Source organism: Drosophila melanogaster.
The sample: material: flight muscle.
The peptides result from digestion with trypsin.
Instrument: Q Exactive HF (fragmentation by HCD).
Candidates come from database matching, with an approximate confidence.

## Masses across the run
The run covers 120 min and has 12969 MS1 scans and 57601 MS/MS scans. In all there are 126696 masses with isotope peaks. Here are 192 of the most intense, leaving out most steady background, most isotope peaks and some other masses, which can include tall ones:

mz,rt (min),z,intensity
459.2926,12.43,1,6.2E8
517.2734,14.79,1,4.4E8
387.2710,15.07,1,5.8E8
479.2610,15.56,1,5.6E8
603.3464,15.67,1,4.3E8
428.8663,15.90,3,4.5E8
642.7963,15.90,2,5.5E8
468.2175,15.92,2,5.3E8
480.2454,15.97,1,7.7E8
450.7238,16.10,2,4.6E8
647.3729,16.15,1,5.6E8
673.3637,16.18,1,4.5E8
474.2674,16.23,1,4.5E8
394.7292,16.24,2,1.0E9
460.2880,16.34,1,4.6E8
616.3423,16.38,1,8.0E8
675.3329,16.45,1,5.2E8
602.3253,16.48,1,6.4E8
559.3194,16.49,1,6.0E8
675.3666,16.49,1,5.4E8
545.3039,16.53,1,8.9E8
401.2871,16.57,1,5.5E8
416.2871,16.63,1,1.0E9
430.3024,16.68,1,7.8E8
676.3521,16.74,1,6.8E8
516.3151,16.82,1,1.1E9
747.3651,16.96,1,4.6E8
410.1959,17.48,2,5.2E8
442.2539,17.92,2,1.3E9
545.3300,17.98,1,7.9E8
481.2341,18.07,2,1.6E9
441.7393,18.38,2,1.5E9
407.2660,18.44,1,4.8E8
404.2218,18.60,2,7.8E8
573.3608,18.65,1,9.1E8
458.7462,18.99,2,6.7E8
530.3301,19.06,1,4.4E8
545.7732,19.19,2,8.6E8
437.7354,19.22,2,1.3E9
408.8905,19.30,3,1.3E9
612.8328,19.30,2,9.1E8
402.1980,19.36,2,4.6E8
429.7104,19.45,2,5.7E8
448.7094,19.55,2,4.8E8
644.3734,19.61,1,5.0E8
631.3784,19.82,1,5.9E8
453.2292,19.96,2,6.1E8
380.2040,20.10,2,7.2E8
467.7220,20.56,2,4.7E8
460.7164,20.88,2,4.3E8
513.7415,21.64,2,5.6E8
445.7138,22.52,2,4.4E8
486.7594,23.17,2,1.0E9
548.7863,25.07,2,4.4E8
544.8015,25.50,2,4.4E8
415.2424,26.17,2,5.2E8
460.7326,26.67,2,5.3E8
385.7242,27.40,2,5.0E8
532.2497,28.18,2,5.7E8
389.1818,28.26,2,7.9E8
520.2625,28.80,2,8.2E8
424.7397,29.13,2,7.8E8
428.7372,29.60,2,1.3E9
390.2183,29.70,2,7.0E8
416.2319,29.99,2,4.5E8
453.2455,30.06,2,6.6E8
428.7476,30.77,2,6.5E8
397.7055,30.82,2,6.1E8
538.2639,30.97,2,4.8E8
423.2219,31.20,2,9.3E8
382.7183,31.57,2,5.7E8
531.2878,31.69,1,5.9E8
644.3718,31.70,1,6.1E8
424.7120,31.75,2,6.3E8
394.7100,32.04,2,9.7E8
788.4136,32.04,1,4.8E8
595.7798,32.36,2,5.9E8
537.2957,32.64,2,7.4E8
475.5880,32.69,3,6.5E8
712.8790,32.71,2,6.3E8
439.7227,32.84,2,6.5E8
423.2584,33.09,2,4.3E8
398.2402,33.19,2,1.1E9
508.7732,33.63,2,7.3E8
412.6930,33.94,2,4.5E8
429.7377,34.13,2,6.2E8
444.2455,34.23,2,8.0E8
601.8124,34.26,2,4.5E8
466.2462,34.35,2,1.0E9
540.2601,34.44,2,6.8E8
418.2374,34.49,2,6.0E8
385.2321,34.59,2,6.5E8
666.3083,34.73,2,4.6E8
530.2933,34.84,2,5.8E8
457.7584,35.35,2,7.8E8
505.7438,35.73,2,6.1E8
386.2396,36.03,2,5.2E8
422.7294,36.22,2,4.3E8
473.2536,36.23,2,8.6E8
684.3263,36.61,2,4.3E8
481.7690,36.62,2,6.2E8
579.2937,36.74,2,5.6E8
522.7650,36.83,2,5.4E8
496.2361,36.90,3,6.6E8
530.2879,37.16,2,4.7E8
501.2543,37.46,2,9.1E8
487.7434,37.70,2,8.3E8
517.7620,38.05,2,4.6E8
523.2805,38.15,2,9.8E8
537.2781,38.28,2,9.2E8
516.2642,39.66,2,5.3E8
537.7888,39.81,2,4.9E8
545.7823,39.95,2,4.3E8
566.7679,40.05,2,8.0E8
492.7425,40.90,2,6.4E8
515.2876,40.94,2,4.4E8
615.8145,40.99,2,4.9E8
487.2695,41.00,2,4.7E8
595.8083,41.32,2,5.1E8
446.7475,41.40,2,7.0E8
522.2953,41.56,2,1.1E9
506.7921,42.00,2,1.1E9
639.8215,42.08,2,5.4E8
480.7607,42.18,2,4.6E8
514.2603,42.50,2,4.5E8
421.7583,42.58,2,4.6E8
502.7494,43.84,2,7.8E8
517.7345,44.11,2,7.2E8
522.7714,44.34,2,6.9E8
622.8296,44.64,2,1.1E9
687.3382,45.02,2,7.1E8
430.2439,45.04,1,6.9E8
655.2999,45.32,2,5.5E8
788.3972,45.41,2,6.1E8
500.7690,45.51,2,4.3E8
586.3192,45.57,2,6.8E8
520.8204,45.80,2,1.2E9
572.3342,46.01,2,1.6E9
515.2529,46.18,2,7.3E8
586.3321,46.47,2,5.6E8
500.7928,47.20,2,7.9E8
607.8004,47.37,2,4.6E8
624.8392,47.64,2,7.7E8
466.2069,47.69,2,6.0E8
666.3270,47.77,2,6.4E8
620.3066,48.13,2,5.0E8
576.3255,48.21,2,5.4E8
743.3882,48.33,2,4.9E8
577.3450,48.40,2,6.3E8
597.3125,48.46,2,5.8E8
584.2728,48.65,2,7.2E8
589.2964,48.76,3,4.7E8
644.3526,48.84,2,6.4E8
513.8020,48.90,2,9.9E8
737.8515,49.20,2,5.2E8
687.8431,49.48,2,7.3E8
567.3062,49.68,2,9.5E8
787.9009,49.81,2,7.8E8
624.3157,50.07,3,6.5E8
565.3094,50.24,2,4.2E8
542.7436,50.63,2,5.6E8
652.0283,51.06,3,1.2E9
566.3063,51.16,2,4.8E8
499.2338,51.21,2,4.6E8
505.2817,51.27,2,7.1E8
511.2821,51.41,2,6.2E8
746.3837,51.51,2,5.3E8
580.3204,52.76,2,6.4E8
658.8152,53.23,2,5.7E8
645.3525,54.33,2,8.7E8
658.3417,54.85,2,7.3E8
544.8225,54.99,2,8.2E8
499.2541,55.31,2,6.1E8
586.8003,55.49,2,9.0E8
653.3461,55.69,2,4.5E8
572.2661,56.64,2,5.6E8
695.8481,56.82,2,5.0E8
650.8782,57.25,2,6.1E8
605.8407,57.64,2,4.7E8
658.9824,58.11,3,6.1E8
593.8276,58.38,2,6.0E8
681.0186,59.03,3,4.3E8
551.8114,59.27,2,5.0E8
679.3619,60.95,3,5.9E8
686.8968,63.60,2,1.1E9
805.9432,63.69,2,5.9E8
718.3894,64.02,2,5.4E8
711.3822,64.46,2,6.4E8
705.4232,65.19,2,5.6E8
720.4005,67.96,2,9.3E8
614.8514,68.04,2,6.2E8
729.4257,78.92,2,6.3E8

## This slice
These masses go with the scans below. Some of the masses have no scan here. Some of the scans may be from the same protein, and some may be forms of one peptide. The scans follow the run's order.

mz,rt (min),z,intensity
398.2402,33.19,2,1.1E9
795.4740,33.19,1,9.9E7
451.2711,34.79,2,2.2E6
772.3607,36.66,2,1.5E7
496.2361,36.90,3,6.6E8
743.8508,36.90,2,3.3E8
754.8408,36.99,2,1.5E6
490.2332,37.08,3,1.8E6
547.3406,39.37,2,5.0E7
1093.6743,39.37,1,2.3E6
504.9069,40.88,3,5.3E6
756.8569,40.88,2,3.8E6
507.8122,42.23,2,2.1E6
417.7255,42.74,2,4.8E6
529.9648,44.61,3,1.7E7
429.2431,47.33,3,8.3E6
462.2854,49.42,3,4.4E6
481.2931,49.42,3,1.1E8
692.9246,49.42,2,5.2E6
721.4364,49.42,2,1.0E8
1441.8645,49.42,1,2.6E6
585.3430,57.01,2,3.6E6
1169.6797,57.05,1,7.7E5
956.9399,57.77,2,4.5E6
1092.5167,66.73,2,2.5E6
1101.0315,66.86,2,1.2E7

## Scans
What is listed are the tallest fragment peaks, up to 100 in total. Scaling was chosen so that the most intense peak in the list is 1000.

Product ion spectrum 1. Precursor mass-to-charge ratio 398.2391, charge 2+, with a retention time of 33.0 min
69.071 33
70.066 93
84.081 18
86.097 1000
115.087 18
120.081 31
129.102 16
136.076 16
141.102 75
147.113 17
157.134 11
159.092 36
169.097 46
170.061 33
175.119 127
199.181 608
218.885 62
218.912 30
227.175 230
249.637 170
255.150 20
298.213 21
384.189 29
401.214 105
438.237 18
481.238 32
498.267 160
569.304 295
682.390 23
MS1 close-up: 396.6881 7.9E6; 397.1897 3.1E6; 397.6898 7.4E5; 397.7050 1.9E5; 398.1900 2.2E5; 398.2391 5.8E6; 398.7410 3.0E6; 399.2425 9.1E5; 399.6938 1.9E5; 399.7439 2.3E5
What it could be:
1. IIAPPER | 99%
Peak assignments: 175.12: y(1), 401.21: y(3), 498.27: y(4), 249.64: y(4)^2, 569.30: y(5), 682.39: y(6), 227.18: b(2), 298.21: b(3), 384.19: y(3)-NH3, 481.24: y(4)-NH3, 199.18: a(2), 141.10: int. AP-CO, 169.10: int. AP, 70.07: Imm-P, 86.10: Imm-L/I

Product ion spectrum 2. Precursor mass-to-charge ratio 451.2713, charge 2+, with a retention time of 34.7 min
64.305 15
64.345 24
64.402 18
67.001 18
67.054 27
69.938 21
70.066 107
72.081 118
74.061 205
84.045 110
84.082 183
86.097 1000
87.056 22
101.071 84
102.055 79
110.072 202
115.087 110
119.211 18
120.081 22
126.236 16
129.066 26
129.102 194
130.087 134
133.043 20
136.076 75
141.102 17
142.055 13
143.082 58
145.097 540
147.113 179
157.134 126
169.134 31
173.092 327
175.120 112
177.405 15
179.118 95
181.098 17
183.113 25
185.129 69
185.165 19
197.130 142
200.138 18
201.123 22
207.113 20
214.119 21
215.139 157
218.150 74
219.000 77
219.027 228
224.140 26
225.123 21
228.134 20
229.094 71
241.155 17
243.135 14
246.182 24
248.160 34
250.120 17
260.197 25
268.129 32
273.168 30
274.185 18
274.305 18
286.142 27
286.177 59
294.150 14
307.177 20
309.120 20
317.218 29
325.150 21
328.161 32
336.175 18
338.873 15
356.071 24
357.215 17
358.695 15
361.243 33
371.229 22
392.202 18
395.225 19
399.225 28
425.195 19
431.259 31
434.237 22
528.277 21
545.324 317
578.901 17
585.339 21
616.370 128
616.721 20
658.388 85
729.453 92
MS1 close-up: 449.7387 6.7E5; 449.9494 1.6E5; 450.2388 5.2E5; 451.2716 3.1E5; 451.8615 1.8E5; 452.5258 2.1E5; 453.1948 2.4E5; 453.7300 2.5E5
What it could be:
1. TALAPSTIK | 98%
Peak assignments: 147.11: y(1), 260.20: y(2), 361.24: y(3), 545.32: y(5), 273.17: y(5)^2, 616.37: y(6), 729.45: y(7), 173.09: b(2), 286.18: b(3), 357.22: b(4), 129.10: y(1)-H2O, 130.09: y(1)-NH3, 74.06: a(1), 145.10: a(2), 157.13: int. AL-CO, 185.13: int. AL, 197.13: int. TI-H2O, 215.14: int. TI, 268.13: int. PST-H2O, 286.14: int. PST, 399.23: int. PSTI, 70.07: Imm-P, 84.08: Imm-K-NH3, 86.10: Imm-L/I

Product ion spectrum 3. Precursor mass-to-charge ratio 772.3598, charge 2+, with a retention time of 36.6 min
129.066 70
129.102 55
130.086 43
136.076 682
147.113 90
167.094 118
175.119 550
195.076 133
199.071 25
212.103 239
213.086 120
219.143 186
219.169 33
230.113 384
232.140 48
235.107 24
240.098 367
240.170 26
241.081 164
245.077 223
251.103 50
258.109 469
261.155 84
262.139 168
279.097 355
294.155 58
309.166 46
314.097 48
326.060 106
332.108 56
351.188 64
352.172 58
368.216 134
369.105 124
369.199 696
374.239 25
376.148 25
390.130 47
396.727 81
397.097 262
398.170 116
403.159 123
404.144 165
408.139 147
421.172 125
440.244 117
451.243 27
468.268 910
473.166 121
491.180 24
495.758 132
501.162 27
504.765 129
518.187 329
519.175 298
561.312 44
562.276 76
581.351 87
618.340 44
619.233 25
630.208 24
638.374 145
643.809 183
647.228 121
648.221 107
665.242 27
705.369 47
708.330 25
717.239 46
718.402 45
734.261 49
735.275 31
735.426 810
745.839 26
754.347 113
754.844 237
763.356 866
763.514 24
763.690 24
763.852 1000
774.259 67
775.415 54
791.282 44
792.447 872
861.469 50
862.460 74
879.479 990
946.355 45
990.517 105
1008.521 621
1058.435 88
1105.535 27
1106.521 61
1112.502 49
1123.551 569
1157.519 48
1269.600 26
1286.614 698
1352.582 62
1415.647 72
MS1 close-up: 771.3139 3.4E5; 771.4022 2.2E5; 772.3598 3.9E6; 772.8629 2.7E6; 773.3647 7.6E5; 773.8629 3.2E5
What it could be:
1. QEYDESGPGIVH[+57.0215]R | 75%
2. none of these | 25%
Peak assignments: 175.12: y(1), 369.20: y(2), 468.27: y(3), 581.35: y(4), 638.37: y(5), 735.43: y(6), 368.22: y(6)^2, 792.45: y(7), 396.73: y(7)^2, 879.48: y(8), 440.24: y(8)^2, 1008.52: y(9), 504.77: y(9)^2, 1123.55: y(10), 562.28: y(10)^2, 1286.61: y(11), 643.81: y(11)^2, 1415.65: y(12), 708.33: y(12)^2, 258.11: b(2), 421.17: b(3), 665.24: b(5), 351.19: y(2)-H2O, 352.17: y(2)-NH3, 451.24: y(3)-NH3, 718.40: y(6)-NH3, 775.42: y(7)-NH3, 861.47: y(8)-H2O, 862.46: y(8)-NH3, 990.52: y(9)-H2O, 495.76: y(9)-H2O^2, 1105.54: y(10)-H2O, 1106.52: y(10)-NH3, 240.10: b(2)-H2O, 241.08: b(2)-NH3, 403.16: b(3)-H2O, 404.14: b(3)-NH3, 518.19: b(4)-H2O, 519.18: b(4)-NH3, 647.23: b(5)-H2O, 648.22: b(5)-NH3, 734.26: b(6)-H2O, 791.28: b(7)-H2O, 1058.44: b(10)-H2O, 1157.52: b(11)-H2O, 1352.58: b(12)-NH3, 230.11: a(2), 763.36: p-H2O^2, 763.85: p-NH3^2, 212.10: int. GPG, 245.08: int. DE, 251.10: int. YD-CO, 279.10: int. YD, 294.16: int. VH[+57.0215], 314.10: int. DES-H2O, 332.11: int. DES, 390.13: int. EYD-H2O, 408.14: int. EYD, 561.31: int. PGIVH[+57.0215], 136.08: Imm-Y

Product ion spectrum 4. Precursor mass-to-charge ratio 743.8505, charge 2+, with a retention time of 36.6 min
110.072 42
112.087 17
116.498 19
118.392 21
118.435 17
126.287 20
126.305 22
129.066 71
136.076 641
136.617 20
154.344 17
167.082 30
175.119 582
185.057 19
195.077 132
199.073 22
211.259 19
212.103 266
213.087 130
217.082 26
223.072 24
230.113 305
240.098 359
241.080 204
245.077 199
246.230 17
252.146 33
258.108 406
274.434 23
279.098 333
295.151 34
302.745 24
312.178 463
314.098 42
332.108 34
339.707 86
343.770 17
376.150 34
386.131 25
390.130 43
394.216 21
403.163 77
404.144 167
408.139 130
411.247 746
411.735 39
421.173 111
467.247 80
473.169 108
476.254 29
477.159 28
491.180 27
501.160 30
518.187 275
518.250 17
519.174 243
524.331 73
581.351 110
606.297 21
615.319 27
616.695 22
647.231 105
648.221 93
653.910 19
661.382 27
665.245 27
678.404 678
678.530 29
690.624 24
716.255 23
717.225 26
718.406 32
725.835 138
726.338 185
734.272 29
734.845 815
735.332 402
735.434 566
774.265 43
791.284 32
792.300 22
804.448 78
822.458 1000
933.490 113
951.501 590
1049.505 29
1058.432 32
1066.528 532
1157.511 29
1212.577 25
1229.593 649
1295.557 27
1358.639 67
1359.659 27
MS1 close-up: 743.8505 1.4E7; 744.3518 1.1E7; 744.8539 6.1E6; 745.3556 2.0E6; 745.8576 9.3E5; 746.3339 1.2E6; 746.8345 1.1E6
What it could be:
1. QEYDESGPGIVHR | 99%
Peak assignments: 175.12: y(1), 312.18: y(2), 411.25: y(3), 524.33: y(4), 581.35: y(5), 678.40: y(6), 339.71: y(6)^2, 735.43: y(7), 822.46: y(8), 411.74: y(8)^2, 951.50: y(9), 476.25: y(9)^2, 1066.53: y(10), 1229.59: y(11), 1358.64: y(12), 258.11: b(2), 421.17: b(3), 665.25: b(5), 295.15: y(2)-NH3, 394.22: y(3)-NH3, 661.38: y(6)-NH3, 718.41: y(7)-NH3, 804.45: y(8)-H2O, 933.49: y(9)-H2O, 467.25: y(9)-H2O^2, 1049.51: y(10)-NH3, 1212.58: y(11)-NH3, 606.30: y(11)-H2O^2, 240.10: b(2)-H2O, 241.08: b(2)-NH3, 403.16: b(3)-H2O, 404.14: b(3)-NH3, 518.19: b(4)-H2O, 519.17: b(4)-NH3, 647.23: b(5)-H2O, 648.22: b(5)-NH3, 791.28: b(7)-H2O, 1157.51: b(11)-H2O, 1295.56: b(12)-NH3, 230.11: a(2), 734.85: p-H2O^2, 735.33: p-NH3^2, 199.07: int. ES-H2O, 212.10: int. GPG, 217.08: int. ES, 245.08: int. DE, 279.10: int. YD, 314.10: int. DES-H2O, 332.11: int. DES, 390.13: int. EYD-H2O, 408.14: int. EYD, 110.07: Imm-H, 112.09: Imm-R-NH3, 136.08: Imm-Y

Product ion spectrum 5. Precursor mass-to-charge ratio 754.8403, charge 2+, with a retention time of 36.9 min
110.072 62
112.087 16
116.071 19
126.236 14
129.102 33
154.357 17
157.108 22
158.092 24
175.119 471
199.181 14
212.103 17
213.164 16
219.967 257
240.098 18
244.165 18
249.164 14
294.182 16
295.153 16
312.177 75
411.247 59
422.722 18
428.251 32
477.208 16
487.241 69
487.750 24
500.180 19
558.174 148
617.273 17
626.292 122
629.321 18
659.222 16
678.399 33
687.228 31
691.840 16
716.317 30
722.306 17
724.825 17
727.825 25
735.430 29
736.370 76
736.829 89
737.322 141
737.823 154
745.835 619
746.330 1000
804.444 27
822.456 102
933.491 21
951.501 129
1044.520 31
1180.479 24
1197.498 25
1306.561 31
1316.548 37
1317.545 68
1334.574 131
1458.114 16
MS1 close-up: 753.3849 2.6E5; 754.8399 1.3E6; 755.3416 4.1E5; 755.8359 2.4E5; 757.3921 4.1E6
Relative to scan 4, this peptide measures about 21.98 Da heavier. The peaks in common include that scan's y(1), y(2), y(3), y(6), y(7), y(8) and y(9). Moved by the same mass: scan 4's b(5) to 687.23.
What it could be:
1. QEYDESGPGIVHR with a sodium ion in place of a proton (+21.982 Da); the site is not settled | 90%
Peak assignments: 175.12: y(1), 312.18: y(2), 411.25: y(3), 678.40: y(6), 735.43: y(7), 822.46: y(8), 951.50: y(9), 558.17: b(4), 687.23: b(5), 1197.50: b(11), 1334.57: b(12), 157.11: y(1)-H2O, 158.09: y(1)-NH3, 295.15: y(2)-NH3, 804.44: y(8)-H2O, 933.49: y(9)-H2O, 1180.48: b(11)-NH3, 1316.55: b(12)-H2O, 1317.55: b(12)-NH3, 1306.56: a(12), 745.84: p-H2O^2, 746.33: p-NH3^2, 212.10: int. GPG, 110.07: Imm-H, 112.09: Imm-R-NH3

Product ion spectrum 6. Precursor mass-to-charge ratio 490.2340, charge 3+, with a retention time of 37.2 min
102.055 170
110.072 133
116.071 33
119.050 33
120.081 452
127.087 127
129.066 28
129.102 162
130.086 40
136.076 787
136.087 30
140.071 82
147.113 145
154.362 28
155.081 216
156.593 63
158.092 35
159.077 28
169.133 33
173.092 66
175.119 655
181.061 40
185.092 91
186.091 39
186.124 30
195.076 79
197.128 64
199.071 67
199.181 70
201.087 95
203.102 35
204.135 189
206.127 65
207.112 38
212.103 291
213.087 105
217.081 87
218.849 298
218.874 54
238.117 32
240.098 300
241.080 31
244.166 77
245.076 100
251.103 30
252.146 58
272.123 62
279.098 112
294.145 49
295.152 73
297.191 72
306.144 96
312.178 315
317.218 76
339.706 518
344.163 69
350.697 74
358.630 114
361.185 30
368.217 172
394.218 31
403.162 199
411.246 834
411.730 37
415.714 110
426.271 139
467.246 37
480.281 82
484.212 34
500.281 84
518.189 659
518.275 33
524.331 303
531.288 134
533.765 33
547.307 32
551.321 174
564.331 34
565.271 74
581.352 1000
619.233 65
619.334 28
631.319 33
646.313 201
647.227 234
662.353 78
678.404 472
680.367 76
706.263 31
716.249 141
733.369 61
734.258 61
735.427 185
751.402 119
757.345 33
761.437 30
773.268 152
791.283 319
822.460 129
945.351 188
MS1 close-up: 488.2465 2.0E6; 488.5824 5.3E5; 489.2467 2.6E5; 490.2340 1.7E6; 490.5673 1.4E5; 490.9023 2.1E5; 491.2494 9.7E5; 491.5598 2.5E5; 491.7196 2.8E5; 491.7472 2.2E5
Compared with scan 4, the neutral mass is about 18.01 Da lighter. Shared peaks include that scan's y(3), y(4), y(5), y(6), y(6)^2, y(7), y(8) and y(8)^2. Shifted by that mass, divided by the ion's charge: that scan's b(5) to 647.23, y(9)^2 to 467.25.
What it could be:
1. QEYDE[-18.0106]SGPGIVHR | 60%
2. QEYD[-18.0106]ESGPGIVHR | 20%
3. QE[-18.0106]YDESGPGIVHR | 5%
Peak assignments, taking the likeliest candidate: 175.12: y(1), 312.18: y(2), 156.59: y(2)^2, 411.25: y(3), 206.13: y(3)^2, 524.33: y(4), 581.35: y(5), 678.40: y(6), 339.71: y(6)^2, 735.43: y(7), 368.22: y(7)^2, 822.46: y(8), 411.73: y(8)^2, 467.25: y(9)^2, 647.23: b(5), 734.26: b(6), 791.28: b(7), 945.35: b(9), 158.09: y(1)-NH3, 295.15: y(2)-NH3, 394.22: y(3)-NH3, 240.10: b(2)-H2O, 241.08: b(2)-NH3, 403.16: b(3)-H2O, 518.19: b(4)-H2O, 716.25: b(6)-H2O, 773.27: b(7)-H2O, 619.23: a(5), 706.26: a(6), 127.09: int. GP-CO, 155.08: int. GP, 181.06: int. E[-18.0106]S-H2O, 199.07: int. E[-18.0106]S, 212.10: int. GPG, 251.10: int. YD-CO, 279.10: int. YD, 102.06: Imm-E, 110.07: Imm-H, 136.08: Imm-Y

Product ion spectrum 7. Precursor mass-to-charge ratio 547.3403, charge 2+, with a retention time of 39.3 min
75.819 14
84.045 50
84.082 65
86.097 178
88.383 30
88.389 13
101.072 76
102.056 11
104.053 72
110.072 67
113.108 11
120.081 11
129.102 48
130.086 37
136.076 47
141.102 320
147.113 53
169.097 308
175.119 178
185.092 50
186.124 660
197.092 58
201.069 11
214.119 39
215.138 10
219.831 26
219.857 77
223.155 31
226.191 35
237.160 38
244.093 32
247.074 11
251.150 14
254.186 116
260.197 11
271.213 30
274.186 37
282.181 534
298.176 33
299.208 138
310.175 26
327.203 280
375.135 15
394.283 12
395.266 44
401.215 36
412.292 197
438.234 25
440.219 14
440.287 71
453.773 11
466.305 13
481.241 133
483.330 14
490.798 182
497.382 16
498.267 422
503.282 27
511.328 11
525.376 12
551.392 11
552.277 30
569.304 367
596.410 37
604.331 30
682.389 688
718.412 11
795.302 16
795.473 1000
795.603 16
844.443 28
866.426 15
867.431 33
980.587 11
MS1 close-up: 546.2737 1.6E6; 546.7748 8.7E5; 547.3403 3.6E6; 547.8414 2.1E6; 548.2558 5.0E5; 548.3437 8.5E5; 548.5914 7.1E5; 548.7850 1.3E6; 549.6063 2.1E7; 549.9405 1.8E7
Against scan 1, the neutral mass is about 298.20 Da heavier. The peaks in common include scan 1's y(1), y(3), y(4), y(5) and y(6). Shifted by that mass: that scan's b(2) to 525.38 (b(4) here), b(3) to 596.41 (b(5) here).
What it could be:
1. IK[+57.0215]IIAPPER | 90%
Peak assignments: 175.12: y(1), 401.22: y(3), 498.27: y(4), 569.30: y(5), 682.39: y(6), 795.47: y(7), 980.59: y(8), 490.80: y(8)^2, 299.21: b(2), 412.29: b(3), 525.38: b(4), 596.41: b(5), 481.24: y(4)-NH3, 552.28: y(5)-NH3, 282.18: b(2)-NH3, 394.28: b(3)-H2O, 395.27: b(3)-NH3, 254.19: b(4)-H2O^2, 271.21: a(2), 497.38: a(4), 141.10: int. AP-CO, 169.10: int. AP, 483.33: int. K[+57.0215]IIA, 84.05: Imm-E-H2O, 86.10: Imm-L/I, 102.06: Imm-E

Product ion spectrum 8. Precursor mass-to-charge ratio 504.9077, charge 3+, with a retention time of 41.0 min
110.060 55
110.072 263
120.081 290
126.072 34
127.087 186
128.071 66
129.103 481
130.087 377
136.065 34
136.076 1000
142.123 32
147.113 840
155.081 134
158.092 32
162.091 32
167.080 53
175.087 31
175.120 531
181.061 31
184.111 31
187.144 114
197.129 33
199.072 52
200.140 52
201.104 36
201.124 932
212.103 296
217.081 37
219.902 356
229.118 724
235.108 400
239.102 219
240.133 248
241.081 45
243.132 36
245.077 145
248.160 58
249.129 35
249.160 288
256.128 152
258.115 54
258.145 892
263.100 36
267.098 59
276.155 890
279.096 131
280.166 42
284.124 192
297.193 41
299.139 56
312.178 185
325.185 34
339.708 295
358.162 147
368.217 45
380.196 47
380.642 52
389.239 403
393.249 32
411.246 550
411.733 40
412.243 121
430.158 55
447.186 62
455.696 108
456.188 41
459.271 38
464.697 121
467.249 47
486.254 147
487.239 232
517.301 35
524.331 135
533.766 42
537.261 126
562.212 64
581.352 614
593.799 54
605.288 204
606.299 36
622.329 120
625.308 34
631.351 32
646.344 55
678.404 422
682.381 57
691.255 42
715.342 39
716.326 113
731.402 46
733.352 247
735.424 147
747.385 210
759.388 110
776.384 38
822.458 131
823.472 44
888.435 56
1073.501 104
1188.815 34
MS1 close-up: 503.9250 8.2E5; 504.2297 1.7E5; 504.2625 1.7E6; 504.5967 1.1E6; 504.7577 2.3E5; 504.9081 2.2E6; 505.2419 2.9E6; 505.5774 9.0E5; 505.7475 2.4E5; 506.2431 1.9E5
Compared with scan 4, this peptide measures about 26.01 Da heavier. Recurring here: that scan's y(3), y(4), y(5), y(6), y(6)^2, y(7), y(8) and y(8)^2. Moved by the same mass: scan 4's b(2) to 284.12, b(3) to 447.19, b(5) to 691.26.
What it could be:
1. [+26.0157]-QEYDESGPGIVHR | 90%
Peak assignments: 175.12: y(1), 312.18: y(2), 411.25: y(3), 524.33: y(4), 581.35: y(5), 678.40: y(6), 339.71: y(6)^2, 735.42: y(7), 368.22: y(7)^2, 822.46: y(8), 411.73: y(8)^2, 533.77: y(10)^2, 155.08: b(1), 284.12: b(2), 447.19: b(3), 562.21: b(4), 691.26: b(5), 158.09: y(1)-NH3, 467.25: y(9)-H2O^2, 606.30: y(11)-H2O^2, 267.10: b(2)-NH3, 430.16: b(3)-NH3, 127.09: a(1), 256.13: a(2), 212.10: int. GPG, 325.19: int. GPGI, 110.07: Imm-H, 136.08: Imm-Y

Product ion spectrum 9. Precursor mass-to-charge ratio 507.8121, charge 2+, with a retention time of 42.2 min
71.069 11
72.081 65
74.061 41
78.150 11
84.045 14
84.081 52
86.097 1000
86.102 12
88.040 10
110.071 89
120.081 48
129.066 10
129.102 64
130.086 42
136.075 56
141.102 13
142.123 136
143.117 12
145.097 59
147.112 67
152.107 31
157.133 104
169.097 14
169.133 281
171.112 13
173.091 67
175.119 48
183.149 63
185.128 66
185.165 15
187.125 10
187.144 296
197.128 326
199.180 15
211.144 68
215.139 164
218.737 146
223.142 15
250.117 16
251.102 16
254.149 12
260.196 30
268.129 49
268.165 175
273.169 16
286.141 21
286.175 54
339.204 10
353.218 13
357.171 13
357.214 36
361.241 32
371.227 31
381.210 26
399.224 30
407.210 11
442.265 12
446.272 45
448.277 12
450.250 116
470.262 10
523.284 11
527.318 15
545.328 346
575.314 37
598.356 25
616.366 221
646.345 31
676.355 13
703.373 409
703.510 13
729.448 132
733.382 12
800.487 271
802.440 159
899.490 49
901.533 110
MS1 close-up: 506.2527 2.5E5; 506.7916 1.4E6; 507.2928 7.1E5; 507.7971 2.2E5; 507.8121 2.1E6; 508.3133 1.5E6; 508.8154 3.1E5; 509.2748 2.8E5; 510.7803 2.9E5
Against scan 2, the neutral mass is about 113.08 Da heavier. The peaks in common include that scan's y(1), y(2), y(3), y(5), y(5)^2, y(6) and y(7). Moved by the same mass: scan 2's b(2) to 286.18 (b(3) here).
What it could be:
1. ITALAPSTIK | 99%
Peak assignments: 147.11: y(1), 260.20: y(2), 361.24: y(3), 448.28: y(4), 545.33: y(5), 273.17: y(5)^2, 616.37: y(6), 729.45: y(7), 800.49: y(8), 901.53: y(9), 215.14: b(2), 286.18: b(3), 129.10: y(1)-H2O, 130.09: y(1)-NH3, 527.32: y(5)-H2O, 598.36: y(6)-H2O, 442.27: y(9)-H2O^2, 197.13: b(2)-H2O, 268.17: b(3)-H2O, 187.14: a(2), 141.10: int. AP-CO, 145.10: int. TA-CO, 157.13: int. AL-CO, 169.10: int. AP, 173.09: int. TA, 185.13: int. AL, 268.13: int. PST-H2O, 286.14: int. PST, 353.22: int. ALAP, 357.21: int. TALA, 399.22: int. PSTI, 74.06: Imm-T, 84.08: Imm-K-NH3, 86.10: Imm-L/I

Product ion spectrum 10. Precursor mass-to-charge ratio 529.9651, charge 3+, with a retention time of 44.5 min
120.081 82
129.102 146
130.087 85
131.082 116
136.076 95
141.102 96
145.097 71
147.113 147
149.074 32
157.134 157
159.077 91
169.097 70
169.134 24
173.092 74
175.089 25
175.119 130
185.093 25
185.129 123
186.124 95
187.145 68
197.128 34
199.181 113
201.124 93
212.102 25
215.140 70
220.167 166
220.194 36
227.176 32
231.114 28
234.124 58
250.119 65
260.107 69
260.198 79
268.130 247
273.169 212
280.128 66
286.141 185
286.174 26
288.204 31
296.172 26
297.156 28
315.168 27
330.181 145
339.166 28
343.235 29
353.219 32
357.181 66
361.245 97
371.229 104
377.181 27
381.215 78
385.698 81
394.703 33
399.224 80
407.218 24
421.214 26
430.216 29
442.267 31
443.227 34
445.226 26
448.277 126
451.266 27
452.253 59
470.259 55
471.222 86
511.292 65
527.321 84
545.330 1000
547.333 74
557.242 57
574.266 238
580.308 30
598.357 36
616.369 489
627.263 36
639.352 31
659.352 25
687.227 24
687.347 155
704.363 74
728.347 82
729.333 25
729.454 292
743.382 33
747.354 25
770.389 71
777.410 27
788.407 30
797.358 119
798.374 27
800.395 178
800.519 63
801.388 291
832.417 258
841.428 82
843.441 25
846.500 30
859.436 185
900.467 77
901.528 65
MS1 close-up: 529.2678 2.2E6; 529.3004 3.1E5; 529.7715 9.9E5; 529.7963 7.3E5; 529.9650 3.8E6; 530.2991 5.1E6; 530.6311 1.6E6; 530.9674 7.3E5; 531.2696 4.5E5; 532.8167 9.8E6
Relative to scan 9, this peptide measures about 573.26 Da heavier. The peaks in common include that scan's y(2), y(3), y(4), y(5), y(5)^2, y(6), y(7) and y(9). Moved by the same mass: scan 9's b(2) to 788.41 (b(6) here), b(3) to 859.44 (b(7) here).
What it could be:
1. MQK[+57.0215]EITALAPSTIK | 70%
2. none of these | 30%
Peak assignments: 147.11: y(1), 260.20: y(2), 361.25: y(3), 448.28: y(4), 545.33: y(5), 273.17: y(5)^2, 616.37: y(6), 729.45: y(7), 901.53: y(9), 451.27: y(9)^2, 260.11: b(2), 445.23: b(3), 574.27: b(4), 687.35: b(5), 788.41: b(6), 394.70: b(6)^2, 859.44: b(7), 430.22: b(7)^2, 129.10: y(1)-H2O, 130.09: y(1)-NH3, 343.24: y(3)-H2O, 527.32: y(5)-H2O, 598.36: y(6)-H2O, 442.27: y(9)-H2O^2, 557.24: b(4)-NH3, 770.39: b(6)-H2O, 385.70: b(6)-H2O^2, 841.43: b(7)-H2O, 421.21: b(7)-H2O^2, 659.35: a(5), 141.10: int. AP-CO, 145.10: int. TA-CO, 157.13: int. AL-CO, 169.10: int. AP, 173.09: int. TA, 185.09: int. PS, 185.13: int. AL, 187.15: int. IT-CO, 197.13: int. IT-H2O, 215.14: int. IT, 268.13: int. PST-H2O, 286.14: int. PST, 286.17: int. ITA, 297.16: int. K[+57.0215]E-H2O, 315.17: int. K[+57.0215]E, 353.22: int. ALAP, 399.22: int. PSTI, 443.23: int. QK[+57.0215]E

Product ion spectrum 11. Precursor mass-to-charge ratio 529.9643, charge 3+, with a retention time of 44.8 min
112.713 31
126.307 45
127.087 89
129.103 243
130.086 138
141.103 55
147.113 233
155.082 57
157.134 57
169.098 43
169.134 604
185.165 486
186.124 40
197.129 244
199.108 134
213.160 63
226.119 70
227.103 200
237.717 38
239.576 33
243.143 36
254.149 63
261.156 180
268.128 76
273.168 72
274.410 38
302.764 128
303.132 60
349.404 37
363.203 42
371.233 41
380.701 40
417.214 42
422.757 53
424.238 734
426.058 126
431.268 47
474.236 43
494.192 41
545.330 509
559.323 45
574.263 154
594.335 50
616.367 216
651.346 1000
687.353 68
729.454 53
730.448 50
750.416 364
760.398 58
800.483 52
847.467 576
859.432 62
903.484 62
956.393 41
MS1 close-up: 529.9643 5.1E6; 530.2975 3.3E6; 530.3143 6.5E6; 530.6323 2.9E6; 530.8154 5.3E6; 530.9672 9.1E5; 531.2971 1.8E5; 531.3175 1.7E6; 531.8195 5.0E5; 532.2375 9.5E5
What it could be:
1. MQK[+57.0215]EITALAPSTIK | 40%
2. [+57.0215]-MQKEITALAPSTIK | 30%
3. MQKE[+57.0215]ITALAPSTIK | 5%
4. none of these | 25%
Peak assignments, taking the likeliest candidate: 147.11: y(1), 545.33: y(5), 273.17: y(5)^2, 616.37: y(6), 729.45: y(7), 800.48: y(8), 574.26: b(4), 687.35: b(5), 859.43: b(7), 129.10: y(1)-H2O, 130.09: y(1)-NH3

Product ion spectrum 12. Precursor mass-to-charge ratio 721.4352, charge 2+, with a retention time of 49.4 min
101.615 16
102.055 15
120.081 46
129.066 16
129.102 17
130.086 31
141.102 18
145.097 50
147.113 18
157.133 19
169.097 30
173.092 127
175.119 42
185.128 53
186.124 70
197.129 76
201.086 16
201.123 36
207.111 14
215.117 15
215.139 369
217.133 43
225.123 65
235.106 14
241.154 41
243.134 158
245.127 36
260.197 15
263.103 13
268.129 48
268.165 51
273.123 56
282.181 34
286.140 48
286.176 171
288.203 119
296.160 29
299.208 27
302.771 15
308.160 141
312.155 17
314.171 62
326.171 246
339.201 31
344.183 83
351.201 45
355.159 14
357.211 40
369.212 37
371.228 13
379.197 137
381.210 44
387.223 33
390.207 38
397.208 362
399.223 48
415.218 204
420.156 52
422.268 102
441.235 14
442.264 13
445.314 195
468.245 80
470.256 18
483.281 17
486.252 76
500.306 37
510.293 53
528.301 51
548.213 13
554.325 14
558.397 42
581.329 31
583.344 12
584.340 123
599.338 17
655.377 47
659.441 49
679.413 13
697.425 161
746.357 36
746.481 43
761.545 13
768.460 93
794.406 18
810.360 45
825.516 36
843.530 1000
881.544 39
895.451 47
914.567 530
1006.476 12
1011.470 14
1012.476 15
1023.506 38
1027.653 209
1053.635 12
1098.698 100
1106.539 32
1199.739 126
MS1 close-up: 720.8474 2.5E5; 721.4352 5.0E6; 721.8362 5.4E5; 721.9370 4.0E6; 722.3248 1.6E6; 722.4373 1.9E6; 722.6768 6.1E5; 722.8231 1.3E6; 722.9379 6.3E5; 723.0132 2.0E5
What it could be:
1. EITALAPSTIK[+57.0215]IK | 90%
Peak assignments: 147.11: y(1), 260.20: y(2), 445.31: y(3), 558.40: y(4), 659.44: y(5), 746.48: y(6), 843.53: y(7), 422.27: y(7)^2, 914.57: y(8), 1027.65: y(9), 1098.70: y(10), 1199.74: y(11), 243.13: b(2), 344.18: b(3), 415.22: b(4), 528.30: b(5), 599.34: b(6), 129.10: y(1)-H2O, 130.09: y(1)-NH3, 825.52: y(7)-H2O, 225.12: b(2)-H2O, 326.17: b(3)-H2O, 397.21: b(4)-H2O, 510.29: b(5)-H2O, 581.33: b(6)-H2O, 102.06: a(1), 215.14: a(2), 387.22: a(4), 500.31: a(5), 141.10: int. AP-CO, 145.10: int. TA-CO, 157.13: int. AL-CO, 169.10: int. AP, 173.09: int. TA, 185.13: int. AL, 268.13: int. PST-H2O, 268.17: int. ITA-H2O, 282.18: int. LAP, 286.14: int. PST, 286.18: int. ITA, 299.21: int. IK[+57.0215], 357.21: int. TALA, 369.21: int. LAPS, 399.22: int. PSTI, 584.34: int. PSTIK[+57.0215], 697.43: int. PSTIK[+57.0215]I

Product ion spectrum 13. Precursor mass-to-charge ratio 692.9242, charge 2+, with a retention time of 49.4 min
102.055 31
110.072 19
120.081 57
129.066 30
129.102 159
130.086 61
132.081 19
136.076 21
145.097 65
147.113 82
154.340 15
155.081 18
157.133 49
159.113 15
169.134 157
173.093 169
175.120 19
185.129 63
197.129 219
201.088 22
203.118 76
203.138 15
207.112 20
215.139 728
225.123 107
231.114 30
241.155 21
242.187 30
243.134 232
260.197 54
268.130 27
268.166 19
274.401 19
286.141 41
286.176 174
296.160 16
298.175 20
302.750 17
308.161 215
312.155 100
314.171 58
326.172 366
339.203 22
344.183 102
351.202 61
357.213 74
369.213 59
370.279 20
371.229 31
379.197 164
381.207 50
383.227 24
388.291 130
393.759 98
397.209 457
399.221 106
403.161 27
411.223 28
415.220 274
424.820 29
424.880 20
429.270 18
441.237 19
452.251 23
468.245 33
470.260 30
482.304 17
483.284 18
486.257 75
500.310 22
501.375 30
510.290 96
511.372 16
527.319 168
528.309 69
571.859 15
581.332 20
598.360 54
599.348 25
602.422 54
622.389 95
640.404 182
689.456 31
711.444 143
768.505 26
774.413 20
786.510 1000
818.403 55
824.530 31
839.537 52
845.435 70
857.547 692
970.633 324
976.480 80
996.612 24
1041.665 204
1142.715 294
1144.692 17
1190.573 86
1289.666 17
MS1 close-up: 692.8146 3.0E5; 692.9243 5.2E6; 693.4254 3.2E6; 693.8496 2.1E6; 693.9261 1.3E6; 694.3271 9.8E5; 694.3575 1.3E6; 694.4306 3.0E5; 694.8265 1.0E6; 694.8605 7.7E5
Against scan 12, the neutral mass is about 57.02 Da lighter. Recurring here: that scan's b(2), b(3), b(4), b(5), b(6), y(1) and y(2). Shifted by that mass: that scan's y(3) to 388.29, y(4) to 501.38, y(5) to 602.42, y(6) to 689.46, y(7) to 786.51.
What it could be:
1. EITALAPSTIKIK | 99%
Peak assignments: 147.11: y(1), 260.20: y(2), 388.29: y(3), 501.38: y(4), 602.42: y(5), 689.46: y(6), 786.51: y(7), 393.76: y(7)^2, 857.55: y(8), 429.27: y(8)^2, 970.63: y(9), 1041.67: y(10), 1142.72: y(11), 571.86: y(11)^2, 243.13: b(2), 344.18: b(3), 415.22: b(4), 528.31: b(5), 599.35: b(6), 129.10: y(1)-H2O, 130.09: y(1)-NH3, 242.19: y(2)-H2O, 370.28: y(3)-H2O, 768.51: y(7)-H2O, 839.54: y(8)-H2O, 225.12: b(2)-H2O, 326.17: b(3)-H2O, 397.21: b(4)-H2O, 510.29: b(5)-H2O, 581.33: b(6)-H2O, 102.06: a(1), 215.14: a(2), 500.31: a(5), 145.10: int. TA-CO, 155.08: int. TA-H2O, 157.13: int. AL-CO, 173.09: int. TA, 185.13: int. AL, 268.13: int. PST-H2O, 268.17: int. ITA-H2O, 286.14: int. PST, 286.18: int. ITA, 357.21: int. TALA, 369.21: int. LAPS, 399.22: int. PSTI, 527.32: int. PSTIK, 640.40: int. PSTIKI

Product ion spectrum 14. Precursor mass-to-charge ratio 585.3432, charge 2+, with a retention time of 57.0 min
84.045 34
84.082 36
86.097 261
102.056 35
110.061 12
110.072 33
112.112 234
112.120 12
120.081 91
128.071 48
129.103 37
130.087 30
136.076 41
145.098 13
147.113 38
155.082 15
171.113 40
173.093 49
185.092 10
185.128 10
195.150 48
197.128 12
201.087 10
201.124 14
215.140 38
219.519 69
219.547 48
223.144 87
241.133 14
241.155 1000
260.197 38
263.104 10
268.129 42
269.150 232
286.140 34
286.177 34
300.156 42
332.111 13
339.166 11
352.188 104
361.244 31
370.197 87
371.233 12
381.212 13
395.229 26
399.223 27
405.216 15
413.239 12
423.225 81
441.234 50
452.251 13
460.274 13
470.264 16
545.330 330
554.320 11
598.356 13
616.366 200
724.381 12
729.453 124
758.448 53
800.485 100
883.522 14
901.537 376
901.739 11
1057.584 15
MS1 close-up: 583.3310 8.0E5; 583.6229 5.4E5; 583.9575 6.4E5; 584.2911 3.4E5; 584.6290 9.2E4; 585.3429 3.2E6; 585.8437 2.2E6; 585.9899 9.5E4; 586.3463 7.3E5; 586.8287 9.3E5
Against scan 9, this peptide measures about 155.06 Da heavier. The peaks in common include that scan's y(1), y(2), y(3), y(5), y(6), y(7), y(8) and y(9). Moved by the same mass: scan 9's b(2) to 370.20 (b(3) here), b(3) to 441.23 (b(4) here).
What it could be:
1. [+26.0157]-EITALAPSTIK | 85%
2. none of these | 15%
Peak assignments: 147.11: y(1), 260.20: y(2), 361.24: y(3), 545.33: y(5), 616.37: y(6), 729.45: y(7), 800.49: y(8), 901.54: y(9), 269.15: b(2), 370.20: b(3), 441.23: b(4), 554.32: b(5), 129.10: y(1)-H2O, 130.09: y(1)-NH3, 598.36: y(6)-H2O, 883.52: y(9)-H2O, 352.19: b(3)-H2O, 423.23: b(4)-H2O, 128.07: a(1), 241.16: a(2), 413.24: a(4), 145.10: int. TA-CO, 155.08: int. TA-H2O, 173.09: int. TA, 185.09: int. PS, 185.13: int. AL, 197.13: int. IT-H2O, 215.14: int. IT, 268.13: int. PST-H2O, 286.14: int. PST, 286.18: int. ITA, 399.22: int. PSTI, 84.05: Imm-E-H2O, 84.08: Imm-K-NH3, 86.10: Imm-L/I, 102.06: Imm-E

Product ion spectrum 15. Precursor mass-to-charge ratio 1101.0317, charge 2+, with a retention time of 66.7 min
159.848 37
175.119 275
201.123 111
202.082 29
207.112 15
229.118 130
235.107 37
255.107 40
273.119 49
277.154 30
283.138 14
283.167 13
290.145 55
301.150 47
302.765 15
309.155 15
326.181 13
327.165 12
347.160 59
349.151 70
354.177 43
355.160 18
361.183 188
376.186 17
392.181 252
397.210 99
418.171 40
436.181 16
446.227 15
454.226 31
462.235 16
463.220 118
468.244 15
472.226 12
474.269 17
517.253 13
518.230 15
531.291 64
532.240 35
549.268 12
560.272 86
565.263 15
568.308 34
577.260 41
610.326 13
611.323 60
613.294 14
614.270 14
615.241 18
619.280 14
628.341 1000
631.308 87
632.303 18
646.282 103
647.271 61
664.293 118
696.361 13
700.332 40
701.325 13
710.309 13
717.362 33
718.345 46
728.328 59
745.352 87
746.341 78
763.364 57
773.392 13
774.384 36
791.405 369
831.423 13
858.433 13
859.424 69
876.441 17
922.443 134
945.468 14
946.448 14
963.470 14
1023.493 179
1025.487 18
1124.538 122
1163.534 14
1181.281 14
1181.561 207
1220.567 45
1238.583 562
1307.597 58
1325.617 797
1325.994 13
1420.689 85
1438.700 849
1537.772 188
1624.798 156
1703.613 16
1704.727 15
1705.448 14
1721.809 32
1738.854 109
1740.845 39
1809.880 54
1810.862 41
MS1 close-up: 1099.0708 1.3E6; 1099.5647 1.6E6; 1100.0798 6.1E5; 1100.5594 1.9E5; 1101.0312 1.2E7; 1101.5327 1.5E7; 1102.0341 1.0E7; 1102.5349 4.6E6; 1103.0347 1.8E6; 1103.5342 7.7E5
What it could be:
1. DLYANSVLSGGTTMYPGIADR | 99%
Peak assignments: 175.12: y(1), 290.15: y(2), 361.18: y(3), 474.27: y(4), 531.29: y(5), 628.34: y(6), 791.41: y(7), 922.44: y(8), 1023.49: y(9), 1124.54: y(10), 1181.56: y(11), 1238.58: y(12), 1325.62: y(13), 1438.70: y(14), 1537.77: y(15), 1624.80: y(16), 1738.85: y(17), 1809.88: y(18), 229.12: b(2), 392.18: b(3), 463.22: b(4), 577.26: b(5), 664.29: b(6), 763.36: b(7), 876.44: b(8), 963.47: b(9), 273.12: y(2)-NH3, 610.33: y(6)-H2O, 773.39: y(7)-H2O, 774.38: y(7)-NH3, 1220.57: y(12)-H2O, 1307.60: y(13)-H2O, 1420.69: y(14)-H2O, 1721.81: y(17)-NH3, 646.28: b(6)-H2O, 647.27: b(6)-NH3, 745.35: b(7)-H2O, 746.34: b(7)-NH3, 858.43: b(8)-H2O, 859.42: b(8)-NH3, 945.47: b(9)-H2O, 946.45: b(9)-NH3, 201.12: a(2), 549.27: a(5), 202.08: int. NS, 207.11: int. YA-CO, 235.11: int. YA, 277.15: int. LY, 283.14: int. NSV-H2O, 301.15: int. NSV, 349.15: int. YAN, 436.18: int. YANS, 454.23: int. PGIAD, 462.24: int. LYAN

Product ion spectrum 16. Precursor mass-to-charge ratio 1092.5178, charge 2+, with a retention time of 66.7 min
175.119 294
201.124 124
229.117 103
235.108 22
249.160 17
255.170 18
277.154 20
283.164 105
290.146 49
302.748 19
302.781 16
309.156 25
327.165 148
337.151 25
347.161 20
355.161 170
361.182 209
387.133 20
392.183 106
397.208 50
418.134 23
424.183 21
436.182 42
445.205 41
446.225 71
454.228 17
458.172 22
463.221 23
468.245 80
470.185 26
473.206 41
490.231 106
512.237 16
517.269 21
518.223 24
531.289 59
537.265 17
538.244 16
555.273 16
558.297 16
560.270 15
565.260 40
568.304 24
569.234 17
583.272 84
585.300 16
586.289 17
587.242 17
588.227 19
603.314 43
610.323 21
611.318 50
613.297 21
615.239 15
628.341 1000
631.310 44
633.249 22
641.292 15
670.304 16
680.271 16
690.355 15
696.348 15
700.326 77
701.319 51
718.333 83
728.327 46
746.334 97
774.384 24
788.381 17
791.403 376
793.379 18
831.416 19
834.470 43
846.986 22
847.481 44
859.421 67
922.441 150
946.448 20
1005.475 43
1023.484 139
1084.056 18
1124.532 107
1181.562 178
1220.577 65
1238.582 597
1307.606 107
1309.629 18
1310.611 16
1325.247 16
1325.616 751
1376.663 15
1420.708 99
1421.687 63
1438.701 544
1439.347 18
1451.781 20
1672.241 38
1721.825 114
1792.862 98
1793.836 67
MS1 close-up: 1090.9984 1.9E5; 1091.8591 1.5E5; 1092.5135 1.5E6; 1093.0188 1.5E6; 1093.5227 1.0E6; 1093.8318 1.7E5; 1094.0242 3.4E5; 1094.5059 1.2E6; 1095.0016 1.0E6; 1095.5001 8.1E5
Against scan 15, the neutral mass is about 17.03 Da lighter. Shared peaks include that scan's y(7), y(8), y(9), y(10), y(11), y(12), y(13) and y(14). Moved by the same mass: scan 15's b(7) to 746.33, b(8) to 859.42, b(9) to 946.45, y(17) to 1721.83, y(18) to 1792.86.
What it could be:
1. DLYAN[-17.0265]SVLSGGTTMYPGIADR | 70%
2. none of these | 30%
Peak assignments: 175.12: y(1), 290.15: y(2), 361.18: y(3), 531.29: y(5), 628.34: y(6), 791.40: y(7), 922.44: y(8), 1023.48: y(9), 1124.53: y(10), 1181.56: y(11), 1238.58: y(12), 1325.62: y(13), 1438.70: y(14), 1721.83: y(17), 1792.86: y(18), 229.12: b(2), 392.18: b(3), 463.22: b(4), 746.33: b(7), 859.42: b(8), 946.45: b(9), 610.32: y(6)-H2O, 611.32: y(6)-NH3, 774.38: y(7)-NH3, 1005.48: y(9)-H2O, 1220.58: y(12)-H2O, 1307.61: y(13)-H2O, 1421.69: y(14)-NH3, 445.21: b(4)-H2O, 728.33: b(7)-H2O, 201.12: a(2), 235.11: int. YA, 249.16: int. LY-CO, 277.15: int. LY, 355.16: int. AN[-17.0265]SV, 397.21: int. N[-17.0265]SVL, 454.23: int. PGIAD

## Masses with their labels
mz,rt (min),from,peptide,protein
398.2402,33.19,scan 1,IIAPPER,Act88F (or a close relative)
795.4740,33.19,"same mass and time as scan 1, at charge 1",IIAPPER,Act88F (or a close relative)
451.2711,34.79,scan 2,TALAPSTIK,Act88F (or a close relative)
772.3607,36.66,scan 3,QEYDESGPGIVH[+57.0215]R (uncertain),"Act88F (or a close relative), if the peptide is right"
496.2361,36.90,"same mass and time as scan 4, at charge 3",QEYDESGPGIVHR,Act88F (or a close relative)
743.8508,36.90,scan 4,QEYDESGPGIVHR,Act88F (or a close relative)
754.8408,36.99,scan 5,"QEYDESGPGIVHR, carrying a sodium ion in place of a proton (+21.982 Da) at an undetermined site",Act88F (or a close relative)
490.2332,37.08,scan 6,QEYDE[-18.0106]SGPGIVHR (site uncertain),Act88F (or a close relative)
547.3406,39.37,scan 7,IK[+57.0215]IIAPPER,Act88F (or a close relative)
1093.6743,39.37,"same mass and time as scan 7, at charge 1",IK[+57.0215]IIAPPER,Act88F (or a close relative)
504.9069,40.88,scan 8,[+26.0157]-QEYDESGPGIVHR,Act88F (or a close relative)
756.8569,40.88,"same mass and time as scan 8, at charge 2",[+26.0157]-QEYDESGPGIVHR,Act88F (or a close relative)
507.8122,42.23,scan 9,ITALAPSTIK,Act88F (or a close relative)
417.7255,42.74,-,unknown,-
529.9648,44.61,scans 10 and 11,MQK[+57.0215]EITALAPSTIK (uncertain),"Act88F (or a close relative), if the peptide is right"
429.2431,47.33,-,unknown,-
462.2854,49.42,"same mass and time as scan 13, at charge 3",EITALAPSTIKIK,Act88F (or a close relative)
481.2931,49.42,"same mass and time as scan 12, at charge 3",EITALAPSTIK[+57.0215]IK,Act88F (or a close relative)
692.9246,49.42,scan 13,EITALAPSTIKIK,Act88F (or a close relative)
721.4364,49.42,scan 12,EITALAPSTIK[+57.0215]IK,Act88F (or a close relative)
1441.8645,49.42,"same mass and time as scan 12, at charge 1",EITALAPSTIK[+57.0215]IK,Act88F (or a close relative)
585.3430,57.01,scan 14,[+26.0157]-EITALAPSTIK,Act88F (or a close relative)
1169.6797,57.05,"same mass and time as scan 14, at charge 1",[+26.0157]-EITALAPSTIK,Act88F (or a close relative)
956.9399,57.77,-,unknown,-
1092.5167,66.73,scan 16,DLYAN[-17.0265]SVLSGGTTMYPGIADR (uncertain),"Act88F, if the peptide is right"
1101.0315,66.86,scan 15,DLYANSVLSGGTTMYPGIADR,Act88F

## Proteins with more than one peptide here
- Scans 1, 2, 4, 5, 6, 7, 8, 9, 12, 13, 14 and 15: 8 peptides of Actin, indirect flight muscle (Act88F, P83967). These scans cover residues 293-313, 317-336 and 361-373 of its 376 residues. 7 of the peptides could also come from a close relative. Scans 3, 10, 11 and 16 may belong here too.